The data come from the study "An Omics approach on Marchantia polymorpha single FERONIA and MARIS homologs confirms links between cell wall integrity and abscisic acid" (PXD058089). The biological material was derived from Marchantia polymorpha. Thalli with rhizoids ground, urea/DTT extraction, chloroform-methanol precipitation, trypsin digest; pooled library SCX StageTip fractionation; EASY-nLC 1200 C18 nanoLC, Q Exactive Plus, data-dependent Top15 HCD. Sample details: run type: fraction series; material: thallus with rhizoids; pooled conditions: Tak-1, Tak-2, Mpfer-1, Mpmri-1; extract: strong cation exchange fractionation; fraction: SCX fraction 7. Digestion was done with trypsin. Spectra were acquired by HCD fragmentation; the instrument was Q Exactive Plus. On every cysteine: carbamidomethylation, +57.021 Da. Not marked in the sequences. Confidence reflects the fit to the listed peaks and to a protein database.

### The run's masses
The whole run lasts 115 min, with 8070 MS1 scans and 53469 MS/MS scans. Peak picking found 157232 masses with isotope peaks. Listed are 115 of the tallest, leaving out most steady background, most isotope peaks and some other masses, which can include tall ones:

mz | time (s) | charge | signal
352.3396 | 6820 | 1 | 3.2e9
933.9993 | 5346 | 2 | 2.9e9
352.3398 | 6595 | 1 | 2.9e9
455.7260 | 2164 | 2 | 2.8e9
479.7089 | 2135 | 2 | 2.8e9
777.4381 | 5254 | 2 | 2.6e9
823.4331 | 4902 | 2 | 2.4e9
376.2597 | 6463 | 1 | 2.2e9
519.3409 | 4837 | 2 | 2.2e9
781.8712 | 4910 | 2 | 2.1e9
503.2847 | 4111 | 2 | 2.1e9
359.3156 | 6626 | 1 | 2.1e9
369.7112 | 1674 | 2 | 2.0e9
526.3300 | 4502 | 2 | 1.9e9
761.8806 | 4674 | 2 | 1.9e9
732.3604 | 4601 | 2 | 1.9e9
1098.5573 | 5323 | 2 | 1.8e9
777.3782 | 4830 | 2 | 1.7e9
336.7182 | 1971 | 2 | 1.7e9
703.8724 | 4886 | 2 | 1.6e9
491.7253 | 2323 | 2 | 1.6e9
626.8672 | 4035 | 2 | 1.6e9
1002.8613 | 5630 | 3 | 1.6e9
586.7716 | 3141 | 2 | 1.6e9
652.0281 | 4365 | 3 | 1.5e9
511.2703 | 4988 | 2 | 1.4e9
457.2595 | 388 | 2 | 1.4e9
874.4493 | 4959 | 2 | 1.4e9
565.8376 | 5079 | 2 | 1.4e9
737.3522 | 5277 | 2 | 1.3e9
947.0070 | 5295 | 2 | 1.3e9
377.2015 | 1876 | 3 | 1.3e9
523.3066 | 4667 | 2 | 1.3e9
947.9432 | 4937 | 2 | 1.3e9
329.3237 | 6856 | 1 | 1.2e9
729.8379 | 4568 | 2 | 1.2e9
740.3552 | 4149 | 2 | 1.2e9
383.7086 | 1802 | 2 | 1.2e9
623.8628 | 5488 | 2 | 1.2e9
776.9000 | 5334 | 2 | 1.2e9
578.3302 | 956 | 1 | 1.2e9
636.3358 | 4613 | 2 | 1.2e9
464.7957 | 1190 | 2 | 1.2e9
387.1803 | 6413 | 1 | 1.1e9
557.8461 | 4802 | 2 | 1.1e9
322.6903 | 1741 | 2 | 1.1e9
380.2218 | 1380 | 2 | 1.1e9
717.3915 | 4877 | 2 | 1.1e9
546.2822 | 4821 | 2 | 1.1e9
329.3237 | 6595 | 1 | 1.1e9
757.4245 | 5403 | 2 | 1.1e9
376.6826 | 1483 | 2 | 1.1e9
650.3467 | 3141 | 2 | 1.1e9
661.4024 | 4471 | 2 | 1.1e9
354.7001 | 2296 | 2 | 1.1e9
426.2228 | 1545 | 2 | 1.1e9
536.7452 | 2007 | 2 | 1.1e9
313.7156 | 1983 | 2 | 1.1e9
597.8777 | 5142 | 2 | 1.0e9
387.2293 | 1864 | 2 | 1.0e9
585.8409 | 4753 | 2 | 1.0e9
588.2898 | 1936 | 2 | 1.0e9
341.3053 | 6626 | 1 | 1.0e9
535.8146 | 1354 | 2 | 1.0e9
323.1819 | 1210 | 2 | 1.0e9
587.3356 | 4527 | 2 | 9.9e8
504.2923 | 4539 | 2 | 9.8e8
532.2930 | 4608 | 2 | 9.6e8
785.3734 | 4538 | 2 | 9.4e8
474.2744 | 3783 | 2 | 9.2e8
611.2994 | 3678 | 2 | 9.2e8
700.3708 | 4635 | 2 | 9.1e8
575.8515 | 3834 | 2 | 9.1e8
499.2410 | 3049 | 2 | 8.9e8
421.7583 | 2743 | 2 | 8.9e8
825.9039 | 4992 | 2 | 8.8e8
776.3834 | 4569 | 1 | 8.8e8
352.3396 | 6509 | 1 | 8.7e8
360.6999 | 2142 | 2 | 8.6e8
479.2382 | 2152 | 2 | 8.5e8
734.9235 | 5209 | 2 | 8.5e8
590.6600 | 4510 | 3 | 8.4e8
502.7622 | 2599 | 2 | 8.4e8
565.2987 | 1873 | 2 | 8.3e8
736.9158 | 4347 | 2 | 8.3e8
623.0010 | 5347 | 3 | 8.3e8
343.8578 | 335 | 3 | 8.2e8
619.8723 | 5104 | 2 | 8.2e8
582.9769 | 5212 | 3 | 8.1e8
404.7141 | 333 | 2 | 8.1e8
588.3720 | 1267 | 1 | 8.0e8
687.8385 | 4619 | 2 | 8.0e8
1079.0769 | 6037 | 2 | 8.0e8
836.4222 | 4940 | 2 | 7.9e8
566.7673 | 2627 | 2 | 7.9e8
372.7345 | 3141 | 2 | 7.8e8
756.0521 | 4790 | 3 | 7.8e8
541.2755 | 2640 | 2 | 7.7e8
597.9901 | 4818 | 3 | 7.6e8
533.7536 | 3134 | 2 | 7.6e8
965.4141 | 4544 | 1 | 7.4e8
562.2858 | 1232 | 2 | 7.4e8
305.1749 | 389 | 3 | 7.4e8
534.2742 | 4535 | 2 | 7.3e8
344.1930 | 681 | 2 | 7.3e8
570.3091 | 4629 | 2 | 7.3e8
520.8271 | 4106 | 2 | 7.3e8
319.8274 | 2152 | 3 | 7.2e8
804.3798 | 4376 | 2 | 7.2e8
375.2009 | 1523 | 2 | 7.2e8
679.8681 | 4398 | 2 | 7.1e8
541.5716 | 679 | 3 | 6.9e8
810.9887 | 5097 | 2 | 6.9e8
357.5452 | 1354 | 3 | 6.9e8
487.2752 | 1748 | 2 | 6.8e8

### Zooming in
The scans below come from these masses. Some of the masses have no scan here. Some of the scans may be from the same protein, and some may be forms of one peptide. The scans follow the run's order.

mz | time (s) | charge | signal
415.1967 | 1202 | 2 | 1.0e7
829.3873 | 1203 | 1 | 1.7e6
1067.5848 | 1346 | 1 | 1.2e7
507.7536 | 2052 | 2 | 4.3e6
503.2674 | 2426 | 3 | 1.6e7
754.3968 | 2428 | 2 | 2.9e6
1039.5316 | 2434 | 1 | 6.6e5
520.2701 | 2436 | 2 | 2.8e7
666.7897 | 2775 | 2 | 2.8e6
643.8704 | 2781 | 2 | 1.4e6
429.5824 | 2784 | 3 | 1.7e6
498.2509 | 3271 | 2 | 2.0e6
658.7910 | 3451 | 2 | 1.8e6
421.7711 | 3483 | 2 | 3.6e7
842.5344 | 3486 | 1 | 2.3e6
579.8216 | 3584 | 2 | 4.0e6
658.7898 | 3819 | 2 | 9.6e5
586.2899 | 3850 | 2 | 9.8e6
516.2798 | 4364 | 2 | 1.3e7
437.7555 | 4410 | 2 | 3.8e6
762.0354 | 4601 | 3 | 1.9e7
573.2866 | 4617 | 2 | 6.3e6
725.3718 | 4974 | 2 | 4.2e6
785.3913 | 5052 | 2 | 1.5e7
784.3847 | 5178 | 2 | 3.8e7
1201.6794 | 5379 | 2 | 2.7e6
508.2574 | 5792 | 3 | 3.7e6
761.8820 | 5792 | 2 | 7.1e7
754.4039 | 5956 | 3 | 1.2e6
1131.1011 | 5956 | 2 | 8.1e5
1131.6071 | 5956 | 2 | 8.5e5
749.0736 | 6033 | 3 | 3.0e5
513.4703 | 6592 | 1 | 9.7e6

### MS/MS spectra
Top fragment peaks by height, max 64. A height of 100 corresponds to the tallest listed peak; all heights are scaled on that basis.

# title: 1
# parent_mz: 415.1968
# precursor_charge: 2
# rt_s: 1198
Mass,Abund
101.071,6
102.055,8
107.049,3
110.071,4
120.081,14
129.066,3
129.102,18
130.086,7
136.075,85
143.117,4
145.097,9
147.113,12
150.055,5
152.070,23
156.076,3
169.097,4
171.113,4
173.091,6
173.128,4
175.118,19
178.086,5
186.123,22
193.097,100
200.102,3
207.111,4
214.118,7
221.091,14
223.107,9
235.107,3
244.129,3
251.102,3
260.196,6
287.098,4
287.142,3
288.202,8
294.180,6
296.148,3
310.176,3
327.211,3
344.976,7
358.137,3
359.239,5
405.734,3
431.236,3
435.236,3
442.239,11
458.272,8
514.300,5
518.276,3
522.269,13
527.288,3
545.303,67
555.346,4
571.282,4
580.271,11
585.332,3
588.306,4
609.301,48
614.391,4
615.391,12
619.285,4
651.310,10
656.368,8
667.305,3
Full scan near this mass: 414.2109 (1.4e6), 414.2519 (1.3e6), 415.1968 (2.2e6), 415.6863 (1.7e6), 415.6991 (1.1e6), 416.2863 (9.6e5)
Possible sequences: {"GYSSM[Oxidation]IR": "98%"}
Annotation:
ion	m/z
a2+	193.097
imm Y	136.075
y5-CH4SO+	545.303
y5+	609.301
y1+	175.118
b2+	221.091
y4+	522.269
YS-CO internal	223.107
y4-CH4SO+	458.272
y2+	288.202
YS internal	251.102
y3+	435.236
y5-H2O++	296.148
Likely co-fragmented peptide: TAAAPIER/2 at m/z 414.73, with b2+ 173.091, b3+ 244.129, y4+ 514.300, y5+ 585.332, y6+ 656.368

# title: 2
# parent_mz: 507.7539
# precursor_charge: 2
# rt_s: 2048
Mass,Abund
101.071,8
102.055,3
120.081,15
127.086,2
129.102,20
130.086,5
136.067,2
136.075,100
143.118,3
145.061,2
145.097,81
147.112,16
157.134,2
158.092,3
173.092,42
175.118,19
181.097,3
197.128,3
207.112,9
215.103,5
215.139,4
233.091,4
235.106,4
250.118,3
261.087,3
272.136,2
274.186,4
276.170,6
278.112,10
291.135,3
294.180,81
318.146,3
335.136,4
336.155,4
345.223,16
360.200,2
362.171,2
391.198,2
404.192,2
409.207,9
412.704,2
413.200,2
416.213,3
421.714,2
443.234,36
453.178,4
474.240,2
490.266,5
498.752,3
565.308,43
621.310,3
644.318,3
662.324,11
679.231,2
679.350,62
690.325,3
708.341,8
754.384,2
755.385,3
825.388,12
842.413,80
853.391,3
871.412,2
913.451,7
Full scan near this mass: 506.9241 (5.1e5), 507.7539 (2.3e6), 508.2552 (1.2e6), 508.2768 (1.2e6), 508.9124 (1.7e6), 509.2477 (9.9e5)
Possible sequences: {"TAYNGYAVR": "99%"}
Annotation:
ion	m/z
imm Y	136.075
a2+	145.097
y7+	842.413
y6+	679.350
y5+	565.308
b2+	173.092
y1+	175.118
y3+	345.223
y7-NH3+	825.388
y6-NH3+	662.324
YN internal	278.112
AY-CO internal	207.112
y8+	913.451
y2+	274.186
AY internal	235.106
b3+	336.155
YNG internal	335.136
YN-CO internal	250.118
b3-H2O+	318.146
y1-NH3+	158.092
p-H2O++	498.752
y7-NH3++	413.200
y7++	421.714
GYAV internal	391.198

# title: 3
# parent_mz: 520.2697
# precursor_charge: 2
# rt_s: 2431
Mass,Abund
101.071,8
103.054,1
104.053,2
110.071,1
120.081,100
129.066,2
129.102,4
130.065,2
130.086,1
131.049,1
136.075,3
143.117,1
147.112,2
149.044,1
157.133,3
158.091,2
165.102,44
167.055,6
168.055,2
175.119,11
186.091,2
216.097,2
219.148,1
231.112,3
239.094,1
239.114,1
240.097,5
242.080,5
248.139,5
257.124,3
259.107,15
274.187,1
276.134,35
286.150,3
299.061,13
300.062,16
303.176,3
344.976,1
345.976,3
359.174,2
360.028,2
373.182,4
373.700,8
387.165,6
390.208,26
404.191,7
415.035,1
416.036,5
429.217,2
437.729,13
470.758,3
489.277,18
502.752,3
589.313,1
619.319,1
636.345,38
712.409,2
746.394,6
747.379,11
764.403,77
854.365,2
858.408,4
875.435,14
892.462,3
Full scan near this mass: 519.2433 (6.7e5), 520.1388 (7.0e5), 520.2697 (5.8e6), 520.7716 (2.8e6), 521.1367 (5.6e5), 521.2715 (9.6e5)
Possible sequences: {"FQQFVSQR": "99%"}
Annotation:
ion	m/z
imm F	120.081
y6+	764.403
y5+	636.345
b2+	276.134
y3+	390.208
y4+	489.277
b2-NH3+	259.107
y7-NH3+	875.435
y7-H2O++	437.729
y6-NH3+	747.379
y1+	175.119
y6-H2O++	373.700
imm Q	101.071
b3+	404.191
y6-H2O+	746.394
b3-NH3+	387.165
a2+	248.139
y3-NH3+	373.182
y7+	892.462
y2+	303.176
QQ internal	257.124
y2-NH3+	286.150
SQ internal	216.097
y1-NH3+	158.091
y5-NH3+	619.319

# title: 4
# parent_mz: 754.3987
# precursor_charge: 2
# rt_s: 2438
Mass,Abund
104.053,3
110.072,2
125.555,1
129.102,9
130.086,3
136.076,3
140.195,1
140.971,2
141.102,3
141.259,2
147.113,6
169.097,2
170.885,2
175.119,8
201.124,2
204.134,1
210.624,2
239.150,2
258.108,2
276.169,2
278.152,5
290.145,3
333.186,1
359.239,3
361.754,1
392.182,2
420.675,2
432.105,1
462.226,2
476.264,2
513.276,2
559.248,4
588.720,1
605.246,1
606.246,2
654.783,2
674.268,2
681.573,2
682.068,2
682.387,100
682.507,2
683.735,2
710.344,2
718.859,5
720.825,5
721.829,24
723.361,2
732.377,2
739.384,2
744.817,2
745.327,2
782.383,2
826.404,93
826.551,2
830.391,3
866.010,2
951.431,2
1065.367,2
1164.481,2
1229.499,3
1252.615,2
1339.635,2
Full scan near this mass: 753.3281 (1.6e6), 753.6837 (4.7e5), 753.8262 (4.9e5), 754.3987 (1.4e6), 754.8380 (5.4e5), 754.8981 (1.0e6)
Possible sequences: {"VRQETPDPPEALR": "95%"}
Annotation:
ion	m/z
y6+	682.387
b7+	826.404
y1+	175.119
y3+	359.239
b4+	513.276
b2-NH3+	239.150
y11+	1252.615
QE internal	258.108
y6-NH3++	333.186

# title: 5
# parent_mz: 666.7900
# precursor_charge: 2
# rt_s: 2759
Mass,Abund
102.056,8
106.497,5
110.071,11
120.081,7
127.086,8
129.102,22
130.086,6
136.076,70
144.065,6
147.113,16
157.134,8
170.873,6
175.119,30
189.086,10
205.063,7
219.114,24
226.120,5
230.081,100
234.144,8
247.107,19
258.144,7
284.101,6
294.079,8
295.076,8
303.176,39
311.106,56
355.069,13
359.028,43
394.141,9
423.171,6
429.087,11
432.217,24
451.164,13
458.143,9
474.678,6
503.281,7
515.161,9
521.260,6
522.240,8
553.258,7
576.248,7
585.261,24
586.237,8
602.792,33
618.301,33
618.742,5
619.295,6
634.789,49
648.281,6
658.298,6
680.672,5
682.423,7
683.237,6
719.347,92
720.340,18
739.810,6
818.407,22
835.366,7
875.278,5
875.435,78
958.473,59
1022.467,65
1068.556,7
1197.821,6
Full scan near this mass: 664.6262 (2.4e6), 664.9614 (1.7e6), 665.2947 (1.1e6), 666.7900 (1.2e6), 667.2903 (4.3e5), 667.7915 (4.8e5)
Possible sequences: {"YM[Oxidation]M[Oxidation]GVTWEQR": "99%"}
Annotation:
ion	m/z
y5+	719.347
y7+	875.435
imm Y	136.076
y8+	1022.467
y8-CH4SO+	958.473
b2+	311.106
p-CH4SO++	634.789
y2+	303.176
y4+	618.301
y1+	175.119
y3+	432.217
y9++	585.261
y6+	818.407
b2-CH4SO+	247.107
b4-CH4SO+	451.164
b4+	515.161
b3-CH4SO+	394.141
b3+	458.143
M[Oxidation]M[Oxidation] internal	295.076
imm E	102.056
M[Oxidation]G internal	205.063
y9-H2O++	576.248
y9-CH4SO++	553.258
GVT internal	258.144

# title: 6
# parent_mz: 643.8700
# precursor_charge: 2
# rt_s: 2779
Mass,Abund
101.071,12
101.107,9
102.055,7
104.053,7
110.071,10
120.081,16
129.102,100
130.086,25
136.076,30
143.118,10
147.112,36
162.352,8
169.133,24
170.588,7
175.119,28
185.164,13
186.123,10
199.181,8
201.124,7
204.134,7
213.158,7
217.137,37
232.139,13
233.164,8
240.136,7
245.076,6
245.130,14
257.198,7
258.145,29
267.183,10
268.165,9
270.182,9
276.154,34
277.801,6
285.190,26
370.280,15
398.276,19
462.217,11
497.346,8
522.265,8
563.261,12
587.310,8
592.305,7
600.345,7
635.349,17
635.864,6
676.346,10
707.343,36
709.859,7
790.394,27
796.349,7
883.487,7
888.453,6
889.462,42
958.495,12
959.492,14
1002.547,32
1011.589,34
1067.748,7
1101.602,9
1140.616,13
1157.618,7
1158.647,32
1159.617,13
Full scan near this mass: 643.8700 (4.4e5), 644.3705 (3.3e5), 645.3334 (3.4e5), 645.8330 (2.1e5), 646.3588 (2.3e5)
Possible sequences: {"KGVIVNLTADEK": "99%"}
Annotation:
ion	m/z
y1-H2O+	129.102
y8+	889.462
y1+	147.112
y2+	276.154
b10+	1011.589
y9+	1002.547
y11+	1158.647
y2-H2O+	258.145
y7+	790.394
b3+	285.190
y1-NH3+	130.086
b4+	398.276
p-NH3++	635.349
a4+	370.280
b11+	1140.616
VI-CO internal	185.164
y5+	563.261
y4+	462.217
b3-H2O+	267.183
b2+	186.123
y6+	676.346
GVI internal	270.182
y10+	1101.602
b3-NH3+	268.165
a1+	101.107
b5+	497.346
VI internal	213.158
imm E	102.055
a3+	257.198
DE internal	245.076

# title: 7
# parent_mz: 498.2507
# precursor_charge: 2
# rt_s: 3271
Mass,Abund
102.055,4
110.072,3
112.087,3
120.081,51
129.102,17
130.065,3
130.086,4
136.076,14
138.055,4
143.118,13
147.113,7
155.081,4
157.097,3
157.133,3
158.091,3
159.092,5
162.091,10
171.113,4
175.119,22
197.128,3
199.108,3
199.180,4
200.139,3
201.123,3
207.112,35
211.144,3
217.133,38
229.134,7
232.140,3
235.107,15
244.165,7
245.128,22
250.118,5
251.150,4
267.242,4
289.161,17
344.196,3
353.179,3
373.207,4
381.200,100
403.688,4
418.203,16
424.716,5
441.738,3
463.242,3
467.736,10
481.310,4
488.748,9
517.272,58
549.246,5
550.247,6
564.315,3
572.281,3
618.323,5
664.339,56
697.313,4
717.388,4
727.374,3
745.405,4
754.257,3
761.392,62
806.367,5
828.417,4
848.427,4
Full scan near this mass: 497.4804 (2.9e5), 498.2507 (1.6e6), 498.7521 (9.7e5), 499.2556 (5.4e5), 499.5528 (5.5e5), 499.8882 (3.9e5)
Possible sequences: {"FSPFVENR": "99%"}
Annotation:
ion	m/z
y6++	381.200
y6+	761.392
y4+	517.272
y5+	664.339
imm F	120.081
PF-CO internal	217.133
a2+	207.112
y1+	175.119
PF internal	245.128
y2+	289.161
y3+	418.203
b2+	235.107
y7++	424.716
y7+	848.427
imm E	102.055
PFV internal	344.196
imm R-NH3	112.087
y1-NH3+	158.091

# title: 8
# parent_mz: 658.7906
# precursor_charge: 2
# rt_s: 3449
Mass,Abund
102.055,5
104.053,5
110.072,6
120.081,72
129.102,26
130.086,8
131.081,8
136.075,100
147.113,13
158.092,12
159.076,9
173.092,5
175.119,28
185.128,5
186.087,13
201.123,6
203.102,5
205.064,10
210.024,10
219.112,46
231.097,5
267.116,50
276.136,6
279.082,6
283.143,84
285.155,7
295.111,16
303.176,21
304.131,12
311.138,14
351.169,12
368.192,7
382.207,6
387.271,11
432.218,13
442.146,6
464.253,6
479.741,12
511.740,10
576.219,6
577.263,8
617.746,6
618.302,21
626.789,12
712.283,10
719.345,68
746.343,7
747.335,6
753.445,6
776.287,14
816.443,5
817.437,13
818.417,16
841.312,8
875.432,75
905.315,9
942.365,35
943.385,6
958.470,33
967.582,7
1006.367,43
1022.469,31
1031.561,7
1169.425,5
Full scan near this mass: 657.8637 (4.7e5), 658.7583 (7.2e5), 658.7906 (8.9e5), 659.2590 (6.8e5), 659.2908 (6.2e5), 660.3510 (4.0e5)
Compared with scan 5, this peptide measures about 16.00 Da lighter. Recurring here: scan 5's y1+, y2+, y3+, y4+, y5+, y6+, y7+ and y8+. Moved by the same mass, divided by the ion's charge: that scan's b2+ to 295.111, b3+ to 442.146, y9++ to 577.263.
Possible sequences: {"YMM[Oxidation]GVTWEQR": "99%"}
Annotation:
ion	m/z
imm Y	136.075
y7+	875.432
y5+	719.345
a2+	267.116
y8-CH4SO+	958.470
y8+	1022.469
y1+	175.119
y2+	303.176
y4+	618.302
b2+	295.111
y6+	818.417
y3+	432.218
y1-NH3+	158.092
M[Oxidation]GV internal	304.131
y8-CH4SO++	479.741
y5-H2O++	351.169
p-CH4SO++	626.789
M[Oxidation]G internal	205.064
y8++	511.740
y9++	577.263
MM[Oxidation] internal	279.082
VT internal	201.123
b3+	442.146
imm E	102.055
imm M	104.053

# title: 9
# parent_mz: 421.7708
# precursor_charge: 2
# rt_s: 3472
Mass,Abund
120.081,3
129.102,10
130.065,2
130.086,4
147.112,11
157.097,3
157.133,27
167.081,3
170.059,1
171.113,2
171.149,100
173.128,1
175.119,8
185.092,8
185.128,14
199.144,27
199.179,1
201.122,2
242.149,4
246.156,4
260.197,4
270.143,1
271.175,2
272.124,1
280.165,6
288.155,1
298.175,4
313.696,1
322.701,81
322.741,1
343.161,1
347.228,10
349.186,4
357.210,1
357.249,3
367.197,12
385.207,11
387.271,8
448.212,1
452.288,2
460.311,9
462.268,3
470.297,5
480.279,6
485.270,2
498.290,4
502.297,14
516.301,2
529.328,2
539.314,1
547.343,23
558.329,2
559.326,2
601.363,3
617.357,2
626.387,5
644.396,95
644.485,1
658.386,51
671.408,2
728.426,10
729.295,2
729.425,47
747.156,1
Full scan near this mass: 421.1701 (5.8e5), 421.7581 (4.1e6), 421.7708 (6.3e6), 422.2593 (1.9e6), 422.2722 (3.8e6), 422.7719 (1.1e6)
Possible sequences: {"VVPSLSLK": "99%"}
Annotation:
ion	m/z
a2+	171.149
y6+	644.396
y6++	322.701
b2+	199.144
y5+	547.343
y1+	147.112
PSLS internal	385.207
y3+	347.228
y1-H2O+	129.102
y4+	460.311
PS internal	185.092
PSL-H2O internal	280.165
y6-H2O+	626.387
y1-NH3+	130.086
y2+	260.197
PSL internal	298.175
PSLSL internal	498.290
PS-CO internal	157.097
PS-H2O internal	167.081
SL internal	201.122
y5-H2O+	529.328
SL-CO internal	173.128
SLS internal	288.155
y6-H2O++	313.696
SLS-H2O internal	270.143
Likely co-fragmented peptide: IAGVDVLR/2 at m/z 421.76, with y1+ 175.119, b2+ 185.128, b3+ 242.149, y3+ 387.271, y4+ 502.297, y5+ 601.363, y6+ 658.386, y7+ 729.425

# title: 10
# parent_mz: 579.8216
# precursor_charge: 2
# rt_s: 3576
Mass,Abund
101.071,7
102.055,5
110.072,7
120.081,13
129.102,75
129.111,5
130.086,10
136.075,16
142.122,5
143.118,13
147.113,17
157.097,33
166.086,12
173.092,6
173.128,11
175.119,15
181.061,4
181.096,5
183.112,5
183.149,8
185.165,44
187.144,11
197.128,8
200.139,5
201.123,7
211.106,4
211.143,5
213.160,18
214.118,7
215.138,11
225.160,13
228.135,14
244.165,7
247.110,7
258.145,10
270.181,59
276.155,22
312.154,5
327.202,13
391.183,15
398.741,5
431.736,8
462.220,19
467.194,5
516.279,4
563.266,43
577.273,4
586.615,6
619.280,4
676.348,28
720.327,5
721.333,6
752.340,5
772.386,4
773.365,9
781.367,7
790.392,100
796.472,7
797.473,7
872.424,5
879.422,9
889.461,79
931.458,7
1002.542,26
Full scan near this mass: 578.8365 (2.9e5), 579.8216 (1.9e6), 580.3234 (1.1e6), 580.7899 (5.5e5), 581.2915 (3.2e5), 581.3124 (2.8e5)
Compared with scan 6, the neutral mass is about 128.10 Da lighter. The peaks in common include that scan's y1+, y2+, y4+, y5+, y6+, y7+, y8+ and y9+. Shifted by that mass: that scan's b3+ to 157.097 (b2+ here), b4+ to 270.181 (b3+ here).
Possible sequences: {"GVIVNLTADEK": "99%"}
Annotation:
ion	m/z
y7+	790.392
y8+	889.461
a2+	129.102
b3+	270.181
VI-CO internal	185.165
y5+	563.266
b2+	157.097
y6+	676.348
y9+	1002.542
y2+	276.155
y4+	462.220
VI internal	213.160
y1+	147.113
y3+	391.183
NL internal	228.135
IVN internal	327.202
LT-CO internal	187.144
LT internal	215.138
y2-H2O+	258.145
y1-NH3+	130.086
y7-NH3+	773.365
LT-H2O internal	197.128
VN internal	214.118
TA internal	173.092
imm E	102.055
NL-CO internal	200.139
y7-H2O+	772.386

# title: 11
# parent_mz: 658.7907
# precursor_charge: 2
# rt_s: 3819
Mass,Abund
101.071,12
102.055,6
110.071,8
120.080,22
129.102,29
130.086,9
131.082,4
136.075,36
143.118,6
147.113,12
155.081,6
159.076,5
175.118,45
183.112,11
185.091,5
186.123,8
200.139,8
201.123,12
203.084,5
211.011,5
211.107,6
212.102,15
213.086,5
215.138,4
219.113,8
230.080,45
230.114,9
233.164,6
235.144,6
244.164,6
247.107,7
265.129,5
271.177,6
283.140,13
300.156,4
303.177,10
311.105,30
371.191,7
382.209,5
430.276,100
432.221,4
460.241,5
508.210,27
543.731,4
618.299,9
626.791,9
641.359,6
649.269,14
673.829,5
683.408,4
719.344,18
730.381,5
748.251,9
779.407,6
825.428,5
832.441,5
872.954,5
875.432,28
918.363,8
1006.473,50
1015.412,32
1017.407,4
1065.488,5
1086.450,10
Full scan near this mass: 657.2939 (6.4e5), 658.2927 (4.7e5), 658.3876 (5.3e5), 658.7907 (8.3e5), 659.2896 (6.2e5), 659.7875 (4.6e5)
The same precursor as scan 8, but 6 min later. A modification may sit on another residue here, which would move the fragments between the two sites. Shared peaks include that scan's y1+, y2+, y3+, y4+, y5+ and y7+.
Possible sequences: {"YM[Oxidation]MGVTWEQR": "99%"}
Annotation:
ion	m/z
y8+	1006.473
y1+	175.118
imm Y	136.075
b2+	311.105
y7+	875.432
y5+	719.344
imm Q	101.071
y2+	303.177
y4+	618.299
p-CH4SO++	626.791
b2-CH4SO+	247.107
imm E	102.055
y3+	432.221

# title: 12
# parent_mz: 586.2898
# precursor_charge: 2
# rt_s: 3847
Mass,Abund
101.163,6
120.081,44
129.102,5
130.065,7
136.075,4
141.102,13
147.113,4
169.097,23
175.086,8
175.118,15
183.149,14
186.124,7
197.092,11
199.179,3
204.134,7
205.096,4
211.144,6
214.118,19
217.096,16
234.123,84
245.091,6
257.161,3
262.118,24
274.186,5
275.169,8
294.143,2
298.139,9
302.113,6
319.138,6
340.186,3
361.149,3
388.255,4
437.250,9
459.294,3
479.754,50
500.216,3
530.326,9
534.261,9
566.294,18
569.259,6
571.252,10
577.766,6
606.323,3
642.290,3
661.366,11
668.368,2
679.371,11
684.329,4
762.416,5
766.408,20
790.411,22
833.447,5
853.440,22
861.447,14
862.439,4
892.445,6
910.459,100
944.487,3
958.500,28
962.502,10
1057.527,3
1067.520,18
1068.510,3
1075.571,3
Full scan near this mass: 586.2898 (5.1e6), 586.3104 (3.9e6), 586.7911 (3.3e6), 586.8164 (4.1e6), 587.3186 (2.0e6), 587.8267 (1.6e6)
Possible sequences: {"NFGSSLEYVR": "99%"}
Annotation:
ion	m/z
y8+	910.459
a2+	234.123
imm F	120.081
b2+	262.118
y7+	853.440
y6+	766.408
y4+	566.294
y1+	175.118
y5+	679.371
y5-H2O+	661.366
y3+	437.250
b3+	319.138
p-NH3++	577.766
y8-H2O+	892.445
b3-NH3+	302.113
b2-NH3+	245.091
y2+	274.186
imm Y	136.075
FG internal	205.096
y9+	1057.527
y5++	340.186
y2-NH3+	257.161
Likely co-fragmented peptide: VNPAEMAAIAGK/2 at m/z 586.31, with y1+ 147.113, y2+ 204.134, b2+ 214.118, y3+ 275.169, y4+ 388.255, y5+ 459.294, y6+ 530.326, b6+ 642.290, y8+ 790.411, y9+ 861.447, y10+ 958.500

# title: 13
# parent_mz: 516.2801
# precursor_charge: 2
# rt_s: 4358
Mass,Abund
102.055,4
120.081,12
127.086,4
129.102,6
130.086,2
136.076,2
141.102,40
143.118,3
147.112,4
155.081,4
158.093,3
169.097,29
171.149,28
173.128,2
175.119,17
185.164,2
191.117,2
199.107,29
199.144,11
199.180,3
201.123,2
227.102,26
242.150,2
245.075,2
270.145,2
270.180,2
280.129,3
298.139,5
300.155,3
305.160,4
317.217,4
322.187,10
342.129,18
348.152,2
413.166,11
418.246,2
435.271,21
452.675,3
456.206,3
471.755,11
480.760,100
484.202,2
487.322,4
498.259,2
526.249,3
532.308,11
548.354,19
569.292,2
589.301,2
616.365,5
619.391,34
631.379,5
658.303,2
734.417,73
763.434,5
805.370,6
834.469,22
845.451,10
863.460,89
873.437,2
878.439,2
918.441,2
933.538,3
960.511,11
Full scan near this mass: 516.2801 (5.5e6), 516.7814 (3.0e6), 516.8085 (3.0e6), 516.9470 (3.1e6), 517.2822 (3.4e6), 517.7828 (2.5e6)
Possible sequences: {"APEDALLFR": "99%"}
Annotation:
ion	m/z
y8++	480.760
y7+	863.460
y6+	734.417
a2+	141.102
y5+	619.391
PE-CO internal	199.107
b2+	169.097
PE internal	227.102
y3+	435.271
y4+	548.354
PED internal	342.129
y1+	175.119
imm F	120.081
y8-H2O++	471.755
b4+	413.166
y8+	960.511
y2+	322.187
y7-H2O+	845.451
b3+	298.139
y2-NH3+	305.160
imm E	102.055
PEDAL internal	526.249
DAL internal	300.155
b3-H2O+	280.129
y1-NH3+	158.093
a5+	456.206
y3-NH3+	418.246
b5+	484.202
a3+	270.145
ED internal	245.075

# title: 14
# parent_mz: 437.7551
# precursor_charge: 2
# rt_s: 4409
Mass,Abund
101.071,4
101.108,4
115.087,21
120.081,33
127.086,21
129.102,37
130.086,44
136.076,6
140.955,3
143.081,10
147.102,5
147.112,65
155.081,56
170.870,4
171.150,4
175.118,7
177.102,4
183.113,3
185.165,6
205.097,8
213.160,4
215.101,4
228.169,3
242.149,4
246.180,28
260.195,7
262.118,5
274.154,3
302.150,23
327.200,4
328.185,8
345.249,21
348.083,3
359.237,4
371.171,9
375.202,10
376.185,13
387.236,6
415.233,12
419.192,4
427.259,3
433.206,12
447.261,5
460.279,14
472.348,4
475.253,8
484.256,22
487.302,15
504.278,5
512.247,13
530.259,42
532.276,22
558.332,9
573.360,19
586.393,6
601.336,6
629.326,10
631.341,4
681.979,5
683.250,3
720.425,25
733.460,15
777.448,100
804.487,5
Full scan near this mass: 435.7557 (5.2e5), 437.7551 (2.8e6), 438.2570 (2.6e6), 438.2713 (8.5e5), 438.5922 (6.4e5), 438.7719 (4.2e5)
Possible sequences: {"PGFLDVVK": "99%"}
Annotation:
ion	m/z
y7+	777.448
y1+	147.112
b2+	155.081
y1-NH3+	130.086
b5+	530.259
y1-H2O+	129.102
imm F	120.081
y2+	246.180
y6+	720.425
b3+	302.150
y3+	345.249
a2+	127.086
y5+	573.360
y4+	460.279
b5-H2O+	512.247
FLD internal	376.185
b4+	415.233
GFLD internal	433.206
b6+	629.326
LDV internal	328.185
FLDV internal	475.253
GF internal	205.097
a4+	387.236
a6+	601.336
DV internal	215.101
GF-CO internal	177.102
imm K	101.108
y2-H2O+	228.169
a3+	274.154

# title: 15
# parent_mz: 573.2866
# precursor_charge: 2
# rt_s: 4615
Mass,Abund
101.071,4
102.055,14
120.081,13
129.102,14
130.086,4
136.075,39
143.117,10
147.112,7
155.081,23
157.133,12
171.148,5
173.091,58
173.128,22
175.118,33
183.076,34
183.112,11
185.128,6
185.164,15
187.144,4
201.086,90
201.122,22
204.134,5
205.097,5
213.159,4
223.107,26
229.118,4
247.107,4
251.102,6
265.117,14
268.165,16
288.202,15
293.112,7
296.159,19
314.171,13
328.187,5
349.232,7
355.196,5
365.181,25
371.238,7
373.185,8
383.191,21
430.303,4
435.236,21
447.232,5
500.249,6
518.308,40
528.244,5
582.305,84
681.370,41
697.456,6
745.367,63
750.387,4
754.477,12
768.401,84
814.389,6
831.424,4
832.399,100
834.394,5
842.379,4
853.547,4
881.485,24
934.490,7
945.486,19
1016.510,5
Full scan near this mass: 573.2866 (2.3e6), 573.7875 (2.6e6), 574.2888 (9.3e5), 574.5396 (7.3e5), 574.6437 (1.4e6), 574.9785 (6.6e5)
Possible sequences: {"EALSYFM[Oxidation]IR": "99%"}
Annotation:
ion	m/z
y6+	832.399
b2+	201.086
y6-CH4SO+	768.401
y4+	582.305
y5+	745.367
a2+	173.091
y5-CH4SO+	681.370
y4-CH4SO+	518.308
imm Y	136.075
b2-H2O+	183.076
y1+	175.118
SY-CO internal	223.107
y7-CH4SO+	881.485
LS internal	201.122
LS-CO internal	173.128
b4-H2O+	383.191
y3+	435.236
b3-H2O+	296.159
y7+	945.486
y2+	288.202
a1+	102.055
imm F	120.081
b3+	314.171
AL-CO internal	157.133
LS-H2O internal	183.112
y5++	373.185
y3-CH4SO+	371.238
SY internal	251.102
y6-H2O+	814.389
AL internal	185.128
y8-NH3++	500.249
y8+	1016.510

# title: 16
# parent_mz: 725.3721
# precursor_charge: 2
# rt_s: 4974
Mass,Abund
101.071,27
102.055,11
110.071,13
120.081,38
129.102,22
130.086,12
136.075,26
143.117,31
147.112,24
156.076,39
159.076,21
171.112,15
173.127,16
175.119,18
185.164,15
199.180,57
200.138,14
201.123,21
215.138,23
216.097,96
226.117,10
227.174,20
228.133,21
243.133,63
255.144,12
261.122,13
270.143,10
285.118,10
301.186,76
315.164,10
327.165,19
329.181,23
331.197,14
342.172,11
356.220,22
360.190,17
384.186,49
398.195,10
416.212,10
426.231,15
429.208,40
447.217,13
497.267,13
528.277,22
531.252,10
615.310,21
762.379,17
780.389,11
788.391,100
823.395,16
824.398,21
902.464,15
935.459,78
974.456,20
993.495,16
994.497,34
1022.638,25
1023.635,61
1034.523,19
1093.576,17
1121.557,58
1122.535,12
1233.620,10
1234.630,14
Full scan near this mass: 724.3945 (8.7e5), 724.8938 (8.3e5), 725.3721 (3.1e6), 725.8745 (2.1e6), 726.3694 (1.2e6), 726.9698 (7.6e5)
Possible sequences: {"TGGISVFPYVSSVH": "99%"}
Annotation:
ion	m/z
y7+	788.391
b3+	216.097
y8+	935.459
a4+	301.186
y10+	1121.557
y4+	429.208
y1+	156.076
imm F	120.081
imm Y	136.075
b4+	329.181
y5+	528.277
GGI internal	228.133
b2+	159.076
y9+	1034.523
PYV internal	360.190
b6-H2O+	497.267
imm H	110.071
y2+	255.144
y3+	342.172
b5+	416.212
GGIS internal	315.164

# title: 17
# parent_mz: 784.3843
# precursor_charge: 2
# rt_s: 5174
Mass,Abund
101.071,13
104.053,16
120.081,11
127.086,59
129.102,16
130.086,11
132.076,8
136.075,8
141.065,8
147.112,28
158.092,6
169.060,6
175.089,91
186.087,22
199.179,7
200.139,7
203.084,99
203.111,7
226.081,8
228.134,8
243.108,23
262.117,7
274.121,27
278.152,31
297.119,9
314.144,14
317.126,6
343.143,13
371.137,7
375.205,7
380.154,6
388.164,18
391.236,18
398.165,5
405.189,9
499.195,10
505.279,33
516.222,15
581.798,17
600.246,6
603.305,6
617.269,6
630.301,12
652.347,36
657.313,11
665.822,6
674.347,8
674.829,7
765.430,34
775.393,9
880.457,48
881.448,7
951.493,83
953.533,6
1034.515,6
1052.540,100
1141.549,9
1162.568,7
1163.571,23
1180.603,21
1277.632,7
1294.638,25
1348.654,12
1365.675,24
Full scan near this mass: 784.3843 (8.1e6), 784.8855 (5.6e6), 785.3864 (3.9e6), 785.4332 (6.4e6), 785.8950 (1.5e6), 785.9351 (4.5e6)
Possible sequences: {"AMANQTADLFNLMK": "99%"}
Annotation:
ion	m/z
y9+	1052.540
b2+	203.084
a2+	175.089
y8+	951.493
y7+	880.457
y5+	652.347
y6+	765.430
y4+	505.279
y2+	278.152
y1+	147.112
b3+	274.121
y11+	1294.638
y12+	1365.675
y10-NH3+	1163.571
NQ internal	243.108
AN internal	186.087
y10+	1180.603
b4+	388.164
y3+	391.236
y10-H2O++	581.798
imm M	104.053
y1-H2O+	129.102
b5+	516.222
ANQ internal	314.144
imm Q	101.071
y12-NH3+	1348.654
y1-NH3+	130.086
imm F	120.081
b5-NH3+	499.195
NL internal	228.134
FN internal	262.117
NL-CO internal	200.139
y12-NH3++	674.829
b4-NH3+	371.137
b6+	617.269
MAN internal	317.126
AN-CO internal	158.092
b6-NH3+	600.246

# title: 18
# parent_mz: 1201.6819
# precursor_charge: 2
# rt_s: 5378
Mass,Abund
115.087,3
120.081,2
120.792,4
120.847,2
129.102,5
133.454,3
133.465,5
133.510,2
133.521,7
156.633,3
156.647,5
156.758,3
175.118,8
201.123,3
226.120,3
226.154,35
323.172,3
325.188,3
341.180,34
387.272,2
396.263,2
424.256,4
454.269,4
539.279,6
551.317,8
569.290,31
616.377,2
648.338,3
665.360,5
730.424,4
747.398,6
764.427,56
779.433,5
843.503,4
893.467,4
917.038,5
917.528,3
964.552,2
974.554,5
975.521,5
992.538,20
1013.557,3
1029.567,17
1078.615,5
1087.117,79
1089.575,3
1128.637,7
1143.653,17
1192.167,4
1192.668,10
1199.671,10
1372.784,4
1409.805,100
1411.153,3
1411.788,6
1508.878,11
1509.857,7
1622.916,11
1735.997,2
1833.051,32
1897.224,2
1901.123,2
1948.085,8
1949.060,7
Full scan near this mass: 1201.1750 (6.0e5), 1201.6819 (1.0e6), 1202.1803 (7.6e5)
Possible sequences: {"DIPKDPINVPIAVGEINGATVLR selected as M+1": "99%"}
Annotation:
ion	m/z
y14+	1409.805
y21++	1087.117
PK internal	226.154
PKD internal	341.180
y18+	1833.051
b5+	569.290
b9+	992.538
y10+	1029.567
y22++	1143.653
y16+	1622.916
y15+	1508.878
y12+	1199.671
p-NH3++	1192.668
PKDPI internal	551.317
y1+	175.118
y19+	1948.085
y11+	1128.637
b14-H2O+	1411.788
y18++	917.038
b9-NH3+	975.521
y19++	974.554
y21-NH3++	1078.615
PKDPIN internal	665.360
b7+	779.433
y7+	730.424
p-H2O++	1192.167
PINV internal	424.256
b13+	1372.784
b4+	454.269
y8+	843.503
b8+	893.467
a2+	201.123
b10+	1089.575
b6-H2O+	648.338
PIN internal	325.188
y3+	387.272
y6+	616.377
y17+	1735.997

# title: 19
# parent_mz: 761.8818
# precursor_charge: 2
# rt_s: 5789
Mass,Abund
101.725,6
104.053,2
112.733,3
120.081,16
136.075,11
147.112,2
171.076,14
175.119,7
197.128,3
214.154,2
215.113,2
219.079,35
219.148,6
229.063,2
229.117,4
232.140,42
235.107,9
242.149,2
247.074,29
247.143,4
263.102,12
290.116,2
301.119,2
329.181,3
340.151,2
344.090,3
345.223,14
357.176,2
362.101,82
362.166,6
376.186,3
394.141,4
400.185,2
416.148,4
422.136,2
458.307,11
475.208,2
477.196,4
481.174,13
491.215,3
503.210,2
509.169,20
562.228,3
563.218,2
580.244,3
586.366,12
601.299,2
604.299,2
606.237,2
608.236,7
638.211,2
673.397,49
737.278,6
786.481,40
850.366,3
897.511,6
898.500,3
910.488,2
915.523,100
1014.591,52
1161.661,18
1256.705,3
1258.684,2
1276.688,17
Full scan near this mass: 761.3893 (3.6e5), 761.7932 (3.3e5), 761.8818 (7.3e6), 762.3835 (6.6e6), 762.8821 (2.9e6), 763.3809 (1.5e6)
Possible sequences: {"DMDFVELSQLIGR": "99%"}
Annotation:
ion	m/z
y8+	915.523
b3+	362.101
y9+	1014.591
y6+	673.397
y2+	232.140
y7+	786.481
a2+	219.079
b2+	247.074
b4+	509.169
y10+	1161.661
y11+	1276.688
imm F	120.081
y3+	345.223
a4+	481.174
y5+	586.366
DF internal	263.102
y4+	458.307
DF-CO internal	235.107
b5+	608.236
y1+	175.119
b6+	737.278
y8-H2O+	897.511
FV-CO internal	219.148
MDF internal	394.141
FV internal	247.143
VE internal	229.117
a5+	580.244
FVE internal	376.186
y8-NH3+	898.500
b3-H2O+	344.090
DFVE internal	491.215
b7+	850.366
LSQ internal	329.181
imm M	104.053
y2-NH3+	215.113
b2-H2O+	229.063
y11-H2O+	1258.684
QL-CO internal	214.154
QL internal	242.149

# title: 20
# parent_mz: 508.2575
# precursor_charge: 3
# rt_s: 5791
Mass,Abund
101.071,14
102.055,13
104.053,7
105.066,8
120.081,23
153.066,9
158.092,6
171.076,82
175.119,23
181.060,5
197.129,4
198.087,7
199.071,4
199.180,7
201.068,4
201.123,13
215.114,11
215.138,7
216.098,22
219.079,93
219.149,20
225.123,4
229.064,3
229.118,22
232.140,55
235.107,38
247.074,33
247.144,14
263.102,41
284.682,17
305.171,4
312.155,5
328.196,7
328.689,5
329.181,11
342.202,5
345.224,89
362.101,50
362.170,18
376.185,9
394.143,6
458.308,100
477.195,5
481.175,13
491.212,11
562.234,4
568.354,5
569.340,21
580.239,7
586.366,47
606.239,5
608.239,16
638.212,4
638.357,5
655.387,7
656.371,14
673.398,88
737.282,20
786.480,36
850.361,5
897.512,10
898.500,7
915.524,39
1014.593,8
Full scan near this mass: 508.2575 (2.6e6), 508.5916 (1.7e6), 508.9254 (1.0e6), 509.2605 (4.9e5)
The same neutral mass as scan 19, at another charge and at about the same time. Recurring here: scan 19's y2+, y3+, y4+, y5+, y6+, y7+, y8+ and y9+.
Possible sequences: {"DMDFVELSQLIGR": "99%"}
Annotation:
ion	m/z
y4+	458.308
a2+	219.079
y3+	345.224
y6+	673.398
y2+	232.140
b3+	362.101
y5+	586.366
DF internal	263.102
y8+	915.524
DF-CO internal	235.107
y7+	786.480
b2+	247.074
y1+	175.119
imm F	120.081
VE internal	229.118
SQ internal	216.098
y5-NH3+	569.340
FV-CO internal	219.149
b6+	737.282
DFV internal	362.170
b5+	608.239
imm Q	101.071
y6-NH3+	656.371
FV internal	247.144
LS internal	201.123
imm E	102.055
y2-NH3+	215.114
LSQ internal	329.181
DFVE internal	491.212
y8-H2O+	897.512
FVE internal	376.185
y9+	1014.593
y6-H2O+	655.387
y8-NH3+	898.500
y3-NH3+	328.196
imm M	104.053
SQ-H2O internal	198.087
a5+	580.239
MDF internal	394.143
y1-NH3+	158.092
y6-NH3++	328.689
b7+	850.361
VEL internal	342.202
b2-H2O+	229.064

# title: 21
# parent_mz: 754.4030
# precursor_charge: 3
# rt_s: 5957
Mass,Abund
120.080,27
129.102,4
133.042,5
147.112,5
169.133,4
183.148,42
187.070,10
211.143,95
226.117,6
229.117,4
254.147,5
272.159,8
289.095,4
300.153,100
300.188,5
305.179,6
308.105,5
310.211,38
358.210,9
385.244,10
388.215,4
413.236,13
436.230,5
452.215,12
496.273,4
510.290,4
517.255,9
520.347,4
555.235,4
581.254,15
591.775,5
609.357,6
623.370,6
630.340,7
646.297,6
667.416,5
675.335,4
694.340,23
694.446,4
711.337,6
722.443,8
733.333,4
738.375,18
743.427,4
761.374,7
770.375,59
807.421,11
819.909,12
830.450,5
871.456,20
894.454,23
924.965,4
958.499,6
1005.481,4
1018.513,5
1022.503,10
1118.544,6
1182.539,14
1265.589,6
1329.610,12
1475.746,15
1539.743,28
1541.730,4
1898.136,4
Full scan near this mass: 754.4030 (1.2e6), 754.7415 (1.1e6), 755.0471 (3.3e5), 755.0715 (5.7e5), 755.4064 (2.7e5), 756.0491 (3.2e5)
Possible sequences: {"ADLLPLVPLFCQSLLEM[Oxidation]GTK": "99%"}
Annotation:
ion	m/z
b3+	300.153
LP internal	211.143
y13++	770.375
LP-CO internal	183.148
PLV internal	310.211
y13+	1539.743
imm F	120.080
y8+	894.454
y6+	694.340
y13-CH4SO++	738.375
y13-CH4SO+	1475.746
y5+	581.254
y10+	1182.539
b4+	413.236
y4+	452.215
y11+	1329.610
y14++	819.909
y7+	807.421
b2+	187.070
a4+	385.244
y9+	1022.503
y5-CH4SO+	517.255
PLF internal	358.210
a3+	272.159
b7+	722.443
y13-H2O++	761.374
y6-CH4SO+	630.340
y10-CH4SO+	1118.544
y3+	305.179
b6+	623.370
PLFCQ internal	646.297
FC internal	308.105
y1+	147.112
y10++	591.775
PLVPLF internal	667.416
imm C(cam)	133.042
y8-CH4SO+	830.450
y4-CH4SO+	388.215
b5+	510.290
PLFCQS internal	733.333
a7+	694.446
PLVPL internal	520.347
y7-CH4SO+	743.427
DL internal	229.117
y1-H2O+	129.102
y9-NH3+	1005.481
CQ internal	289.095

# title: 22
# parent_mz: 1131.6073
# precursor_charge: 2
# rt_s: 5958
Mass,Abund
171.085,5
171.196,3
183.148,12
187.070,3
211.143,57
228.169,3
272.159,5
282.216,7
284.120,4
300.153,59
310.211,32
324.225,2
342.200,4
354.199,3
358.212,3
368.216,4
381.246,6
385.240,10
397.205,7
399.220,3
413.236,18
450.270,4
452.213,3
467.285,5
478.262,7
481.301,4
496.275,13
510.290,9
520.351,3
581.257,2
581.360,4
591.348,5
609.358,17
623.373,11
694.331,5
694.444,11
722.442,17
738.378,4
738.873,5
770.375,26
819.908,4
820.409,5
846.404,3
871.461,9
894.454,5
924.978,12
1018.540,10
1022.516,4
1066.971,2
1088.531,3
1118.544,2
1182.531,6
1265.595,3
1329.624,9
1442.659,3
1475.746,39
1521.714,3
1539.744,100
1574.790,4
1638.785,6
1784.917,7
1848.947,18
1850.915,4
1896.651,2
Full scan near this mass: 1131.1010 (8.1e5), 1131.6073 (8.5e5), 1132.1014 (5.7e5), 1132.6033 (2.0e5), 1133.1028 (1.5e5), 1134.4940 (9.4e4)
Possible sequences: {"ADLLPLVPLFCQSLLEM[Oxidation]GTK selected as M+1": "90%"}
Annotation:
ion	m/z
y13+	1539.744
b3+	300.153
LP internal	211.143
y13-CH4SO+	1475.746
PLV internal	310.211
y13++	770.375
y16+	1848.947
b4+	413.236
b7+	722.442
LP-CO internal	183.148
y16++	924.978
a7+	694.444
b6+	623.373
a4+	385.240
b5+	510.290
y10+	1182.531
y8+	894.454
y6+	694.331
y14++ iso1	820.409
a3+	272.159
y13-CH4SO++	738.378
y9+	1022.516
y14++	819.908
DLL internal	342.200
b2+	187.070
PLF internal	358.212
y4+	452.213
y10-CH4SO+	1118.544
y5+	581.257
LLP internal	324.225

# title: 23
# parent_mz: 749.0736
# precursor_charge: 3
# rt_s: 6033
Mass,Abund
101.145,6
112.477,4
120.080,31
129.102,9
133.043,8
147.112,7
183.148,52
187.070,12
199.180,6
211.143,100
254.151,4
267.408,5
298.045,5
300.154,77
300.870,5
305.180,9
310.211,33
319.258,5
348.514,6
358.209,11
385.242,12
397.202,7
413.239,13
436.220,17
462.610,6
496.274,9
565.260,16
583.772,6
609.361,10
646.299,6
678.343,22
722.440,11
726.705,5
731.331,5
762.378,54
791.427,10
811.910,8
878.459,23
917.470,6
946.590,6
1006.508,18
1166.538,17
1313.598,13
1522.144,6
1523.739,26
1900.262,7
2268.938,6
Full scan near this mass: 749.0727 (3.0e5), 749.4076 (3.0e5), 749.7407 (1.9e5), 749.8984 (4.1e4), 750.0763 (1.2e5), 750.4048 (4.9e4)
Against scan 21, this peptide measures about 15.99 Da lighter. The peaks in common include scan 21's b2+, b3+, b4+, b7+, y1+ and y3+. Shifted by that mass: scan 21's y4+ to 436.220, y5+ to 565.260, y6+ to 678.343, y7+ to 791.427, y8+ to 878.459.
Possible sequences: {"ADLLPLVPLFCQSLLEMGTK": "99%"}
Annotation:
ion	m/z
LP internal	211.143
b3+	300.154
y13++	762.378
LP-CO internal	183.148
PLV internal	310.211
imm F	120.080
y13+	1523.739
y8+	878.459
y6+	678.343
y9+	1006.508
y4+	436.220
y10+	1166.538
y5+	565.260
y11+	1313.598
b4+	413.239
b2+	187.070
a4+	385.242
PLF internal	358.209
b7+	722.440
y7+	791.427
y3+	305.180
y1-H2O+	129.102
y14++	811.910
imm C(cam)	133.043
y1+	147.112
PLFCQ internal	646.299
y10++	583.772

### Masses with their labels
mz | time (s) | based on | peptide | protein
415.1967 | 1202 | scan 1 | GYSSM[Oxidation]IR | Peptidase M16C associated domain-containing protein (A0AAF6B9C8)
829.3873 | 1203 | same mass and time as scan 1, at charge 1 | GYSSM[Oxidation]IR | Peptidase M16C associated domain-containing protein (A0AAF6B9C8)
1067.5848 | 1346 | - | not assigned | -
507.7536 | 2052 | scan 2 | TAYNGYAVR | Peroxin-7 (A0A2R6X829)
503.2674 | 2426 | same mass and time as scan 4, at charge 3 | VRQETPDPPEALR | Peptidase M16C associated domain-containing protein (A0AAF6B9C8)
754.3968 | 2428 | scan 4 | VRQETPDPPEALR | Peptidase M16C associated domain-containing protein (A0AAF6B9C8)
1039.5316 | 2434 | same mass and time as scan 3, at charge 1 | FQQFVSQR | Peptidase M16C associated domain-containing protein (A0AAF6B9C8)
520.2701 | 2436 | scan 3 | FQQFVSQR | Peptidase M16C associated domain-containing protein (A0AAF6B9C8)
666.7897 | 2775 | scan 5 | YM[Oxidation]M[Oxidation]GVTWEQR | Peptidase M16C associated domain-containing protein (A0AAF6B9C8)
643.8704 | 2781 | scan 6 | KGVIVNLTADEK | Peptidase M16C associated domain-containing protein (A0AAF6B9C8)
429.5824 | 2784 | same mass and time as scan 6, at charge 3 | KGVIVNLTADEK | Peptidase M16C associated domain-containing protein (A0AAF6B9C8)
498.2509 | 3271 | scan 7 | FSPFVENR | Peroxin-7 (A0A2R6X829)
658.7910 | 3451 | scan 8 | YMM[Oxidation]GVTWEQR | Peptidase M16C associated domain-containing protein (A0AAF6B9C8)
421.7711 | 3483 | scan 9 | VVPSLSLK | Peptidase M16C associated domain-containing protein (A0AAF6B9C8)
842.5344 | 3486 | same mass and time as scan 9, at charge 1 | VVPSLSLK | Peptidase M16C associated domain-containing protein (A0AAF6B9C8)
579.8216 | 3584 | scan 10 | GVIVNLTADEK | Peptidase M16C associated domain-containing protein (A0AAF6B9C8)
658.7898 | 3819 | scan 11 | YM[Oxidation]MGVTWEQR | Peptidase M16C associated domain-containing protein (A0AAF6B9C8)
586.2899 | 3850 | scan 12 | NFGSSLEYVR | Peptidase M16C associated domain-containing protein (A0AAF6B9C8)
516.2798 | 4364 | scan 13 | APEDALLFR | Peroxin-7 (A0A2R6X829)
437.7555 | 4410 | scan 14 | PGFLDVVK | Peptidase M16C associated domain-containing protein (A0AAF6B9C8)
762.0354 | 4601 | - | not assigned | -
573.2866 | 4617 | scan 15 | EALSYFM[Oxidation]IR | Peptidase M16C associated domain-containing protein (A0AAF6B9C8)
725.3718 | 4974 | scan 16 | TGGISVFPYVSSVH | Peptidase M16C associated domain-containing protein (A0AAF6B9C8)
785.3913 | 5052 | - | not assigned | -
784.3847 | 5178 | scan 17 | AMANQTADLFNLMK | Peptidase M16C associated domain-containing protein (A0AAF6B9C8)
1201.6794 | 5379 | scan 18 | DIPKDPINVPIAVGEINGATVLR selected as M+1 | Peptidase M16C associated domain-containing protein (A0AAF6B9C8)
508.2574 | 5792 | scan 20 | DMDFVELSQLIGR | Peptidase M16C associated domain-containing protein (A0AAF6B9C8)
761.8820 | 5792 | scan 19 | DMDFVELSQLIGR | Peptidase M16C associated domain-containing protein (A0AAF6B9C8)
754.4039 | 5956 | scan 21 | ADLLPLVPLFCQSLLEM[Oxidation]GTK | Peptidase M16C associated domain-containing protein (A0AAF6B9C8)
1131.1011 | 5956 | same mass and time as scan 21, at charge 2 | ADLLPLVPLFCQSLLEM[Oxidation]GTK | Peptidase M16C associated domain-containing protein (A0AAF6B9C8)
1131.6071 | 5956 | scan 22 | ADLLPLVPLFCQSLLEM[Oxidation]GTK selected as M+1 | Peptidase M16C associated domain-containing protein (A0AAF6B9C8)
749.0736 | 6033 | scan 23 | ADLLPLVPLFCQSLLEMGTK | Peptidase M16C associated domain-containing protein (A0AAF6B9C8)
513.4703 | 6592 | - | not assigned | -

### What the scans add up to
- Scans 1, 3, 4, 5, 6, 8, 9, 10, 11, 12, 14, 15, 16, 17, 18, 19, 20, 21, 22 and 23: 15 peptides of Peptidase M16C associated domain-containing protein (Mp_4g12970, A0AAF6B9C8). These scans cover residues 615-658, 680-712, 714-727, 731-739, 742-755, 769-776, 848-859, 1014-1030, 1047-1056 and 1078-1085 of its 1087 residues.
- Scans 2, 7 and 13: 3 peptides of Peroxin-7 (MARPO_0030s0014, A0A2R6X829). These scans cover residues 6-22 and 266-274 of its 315 residues.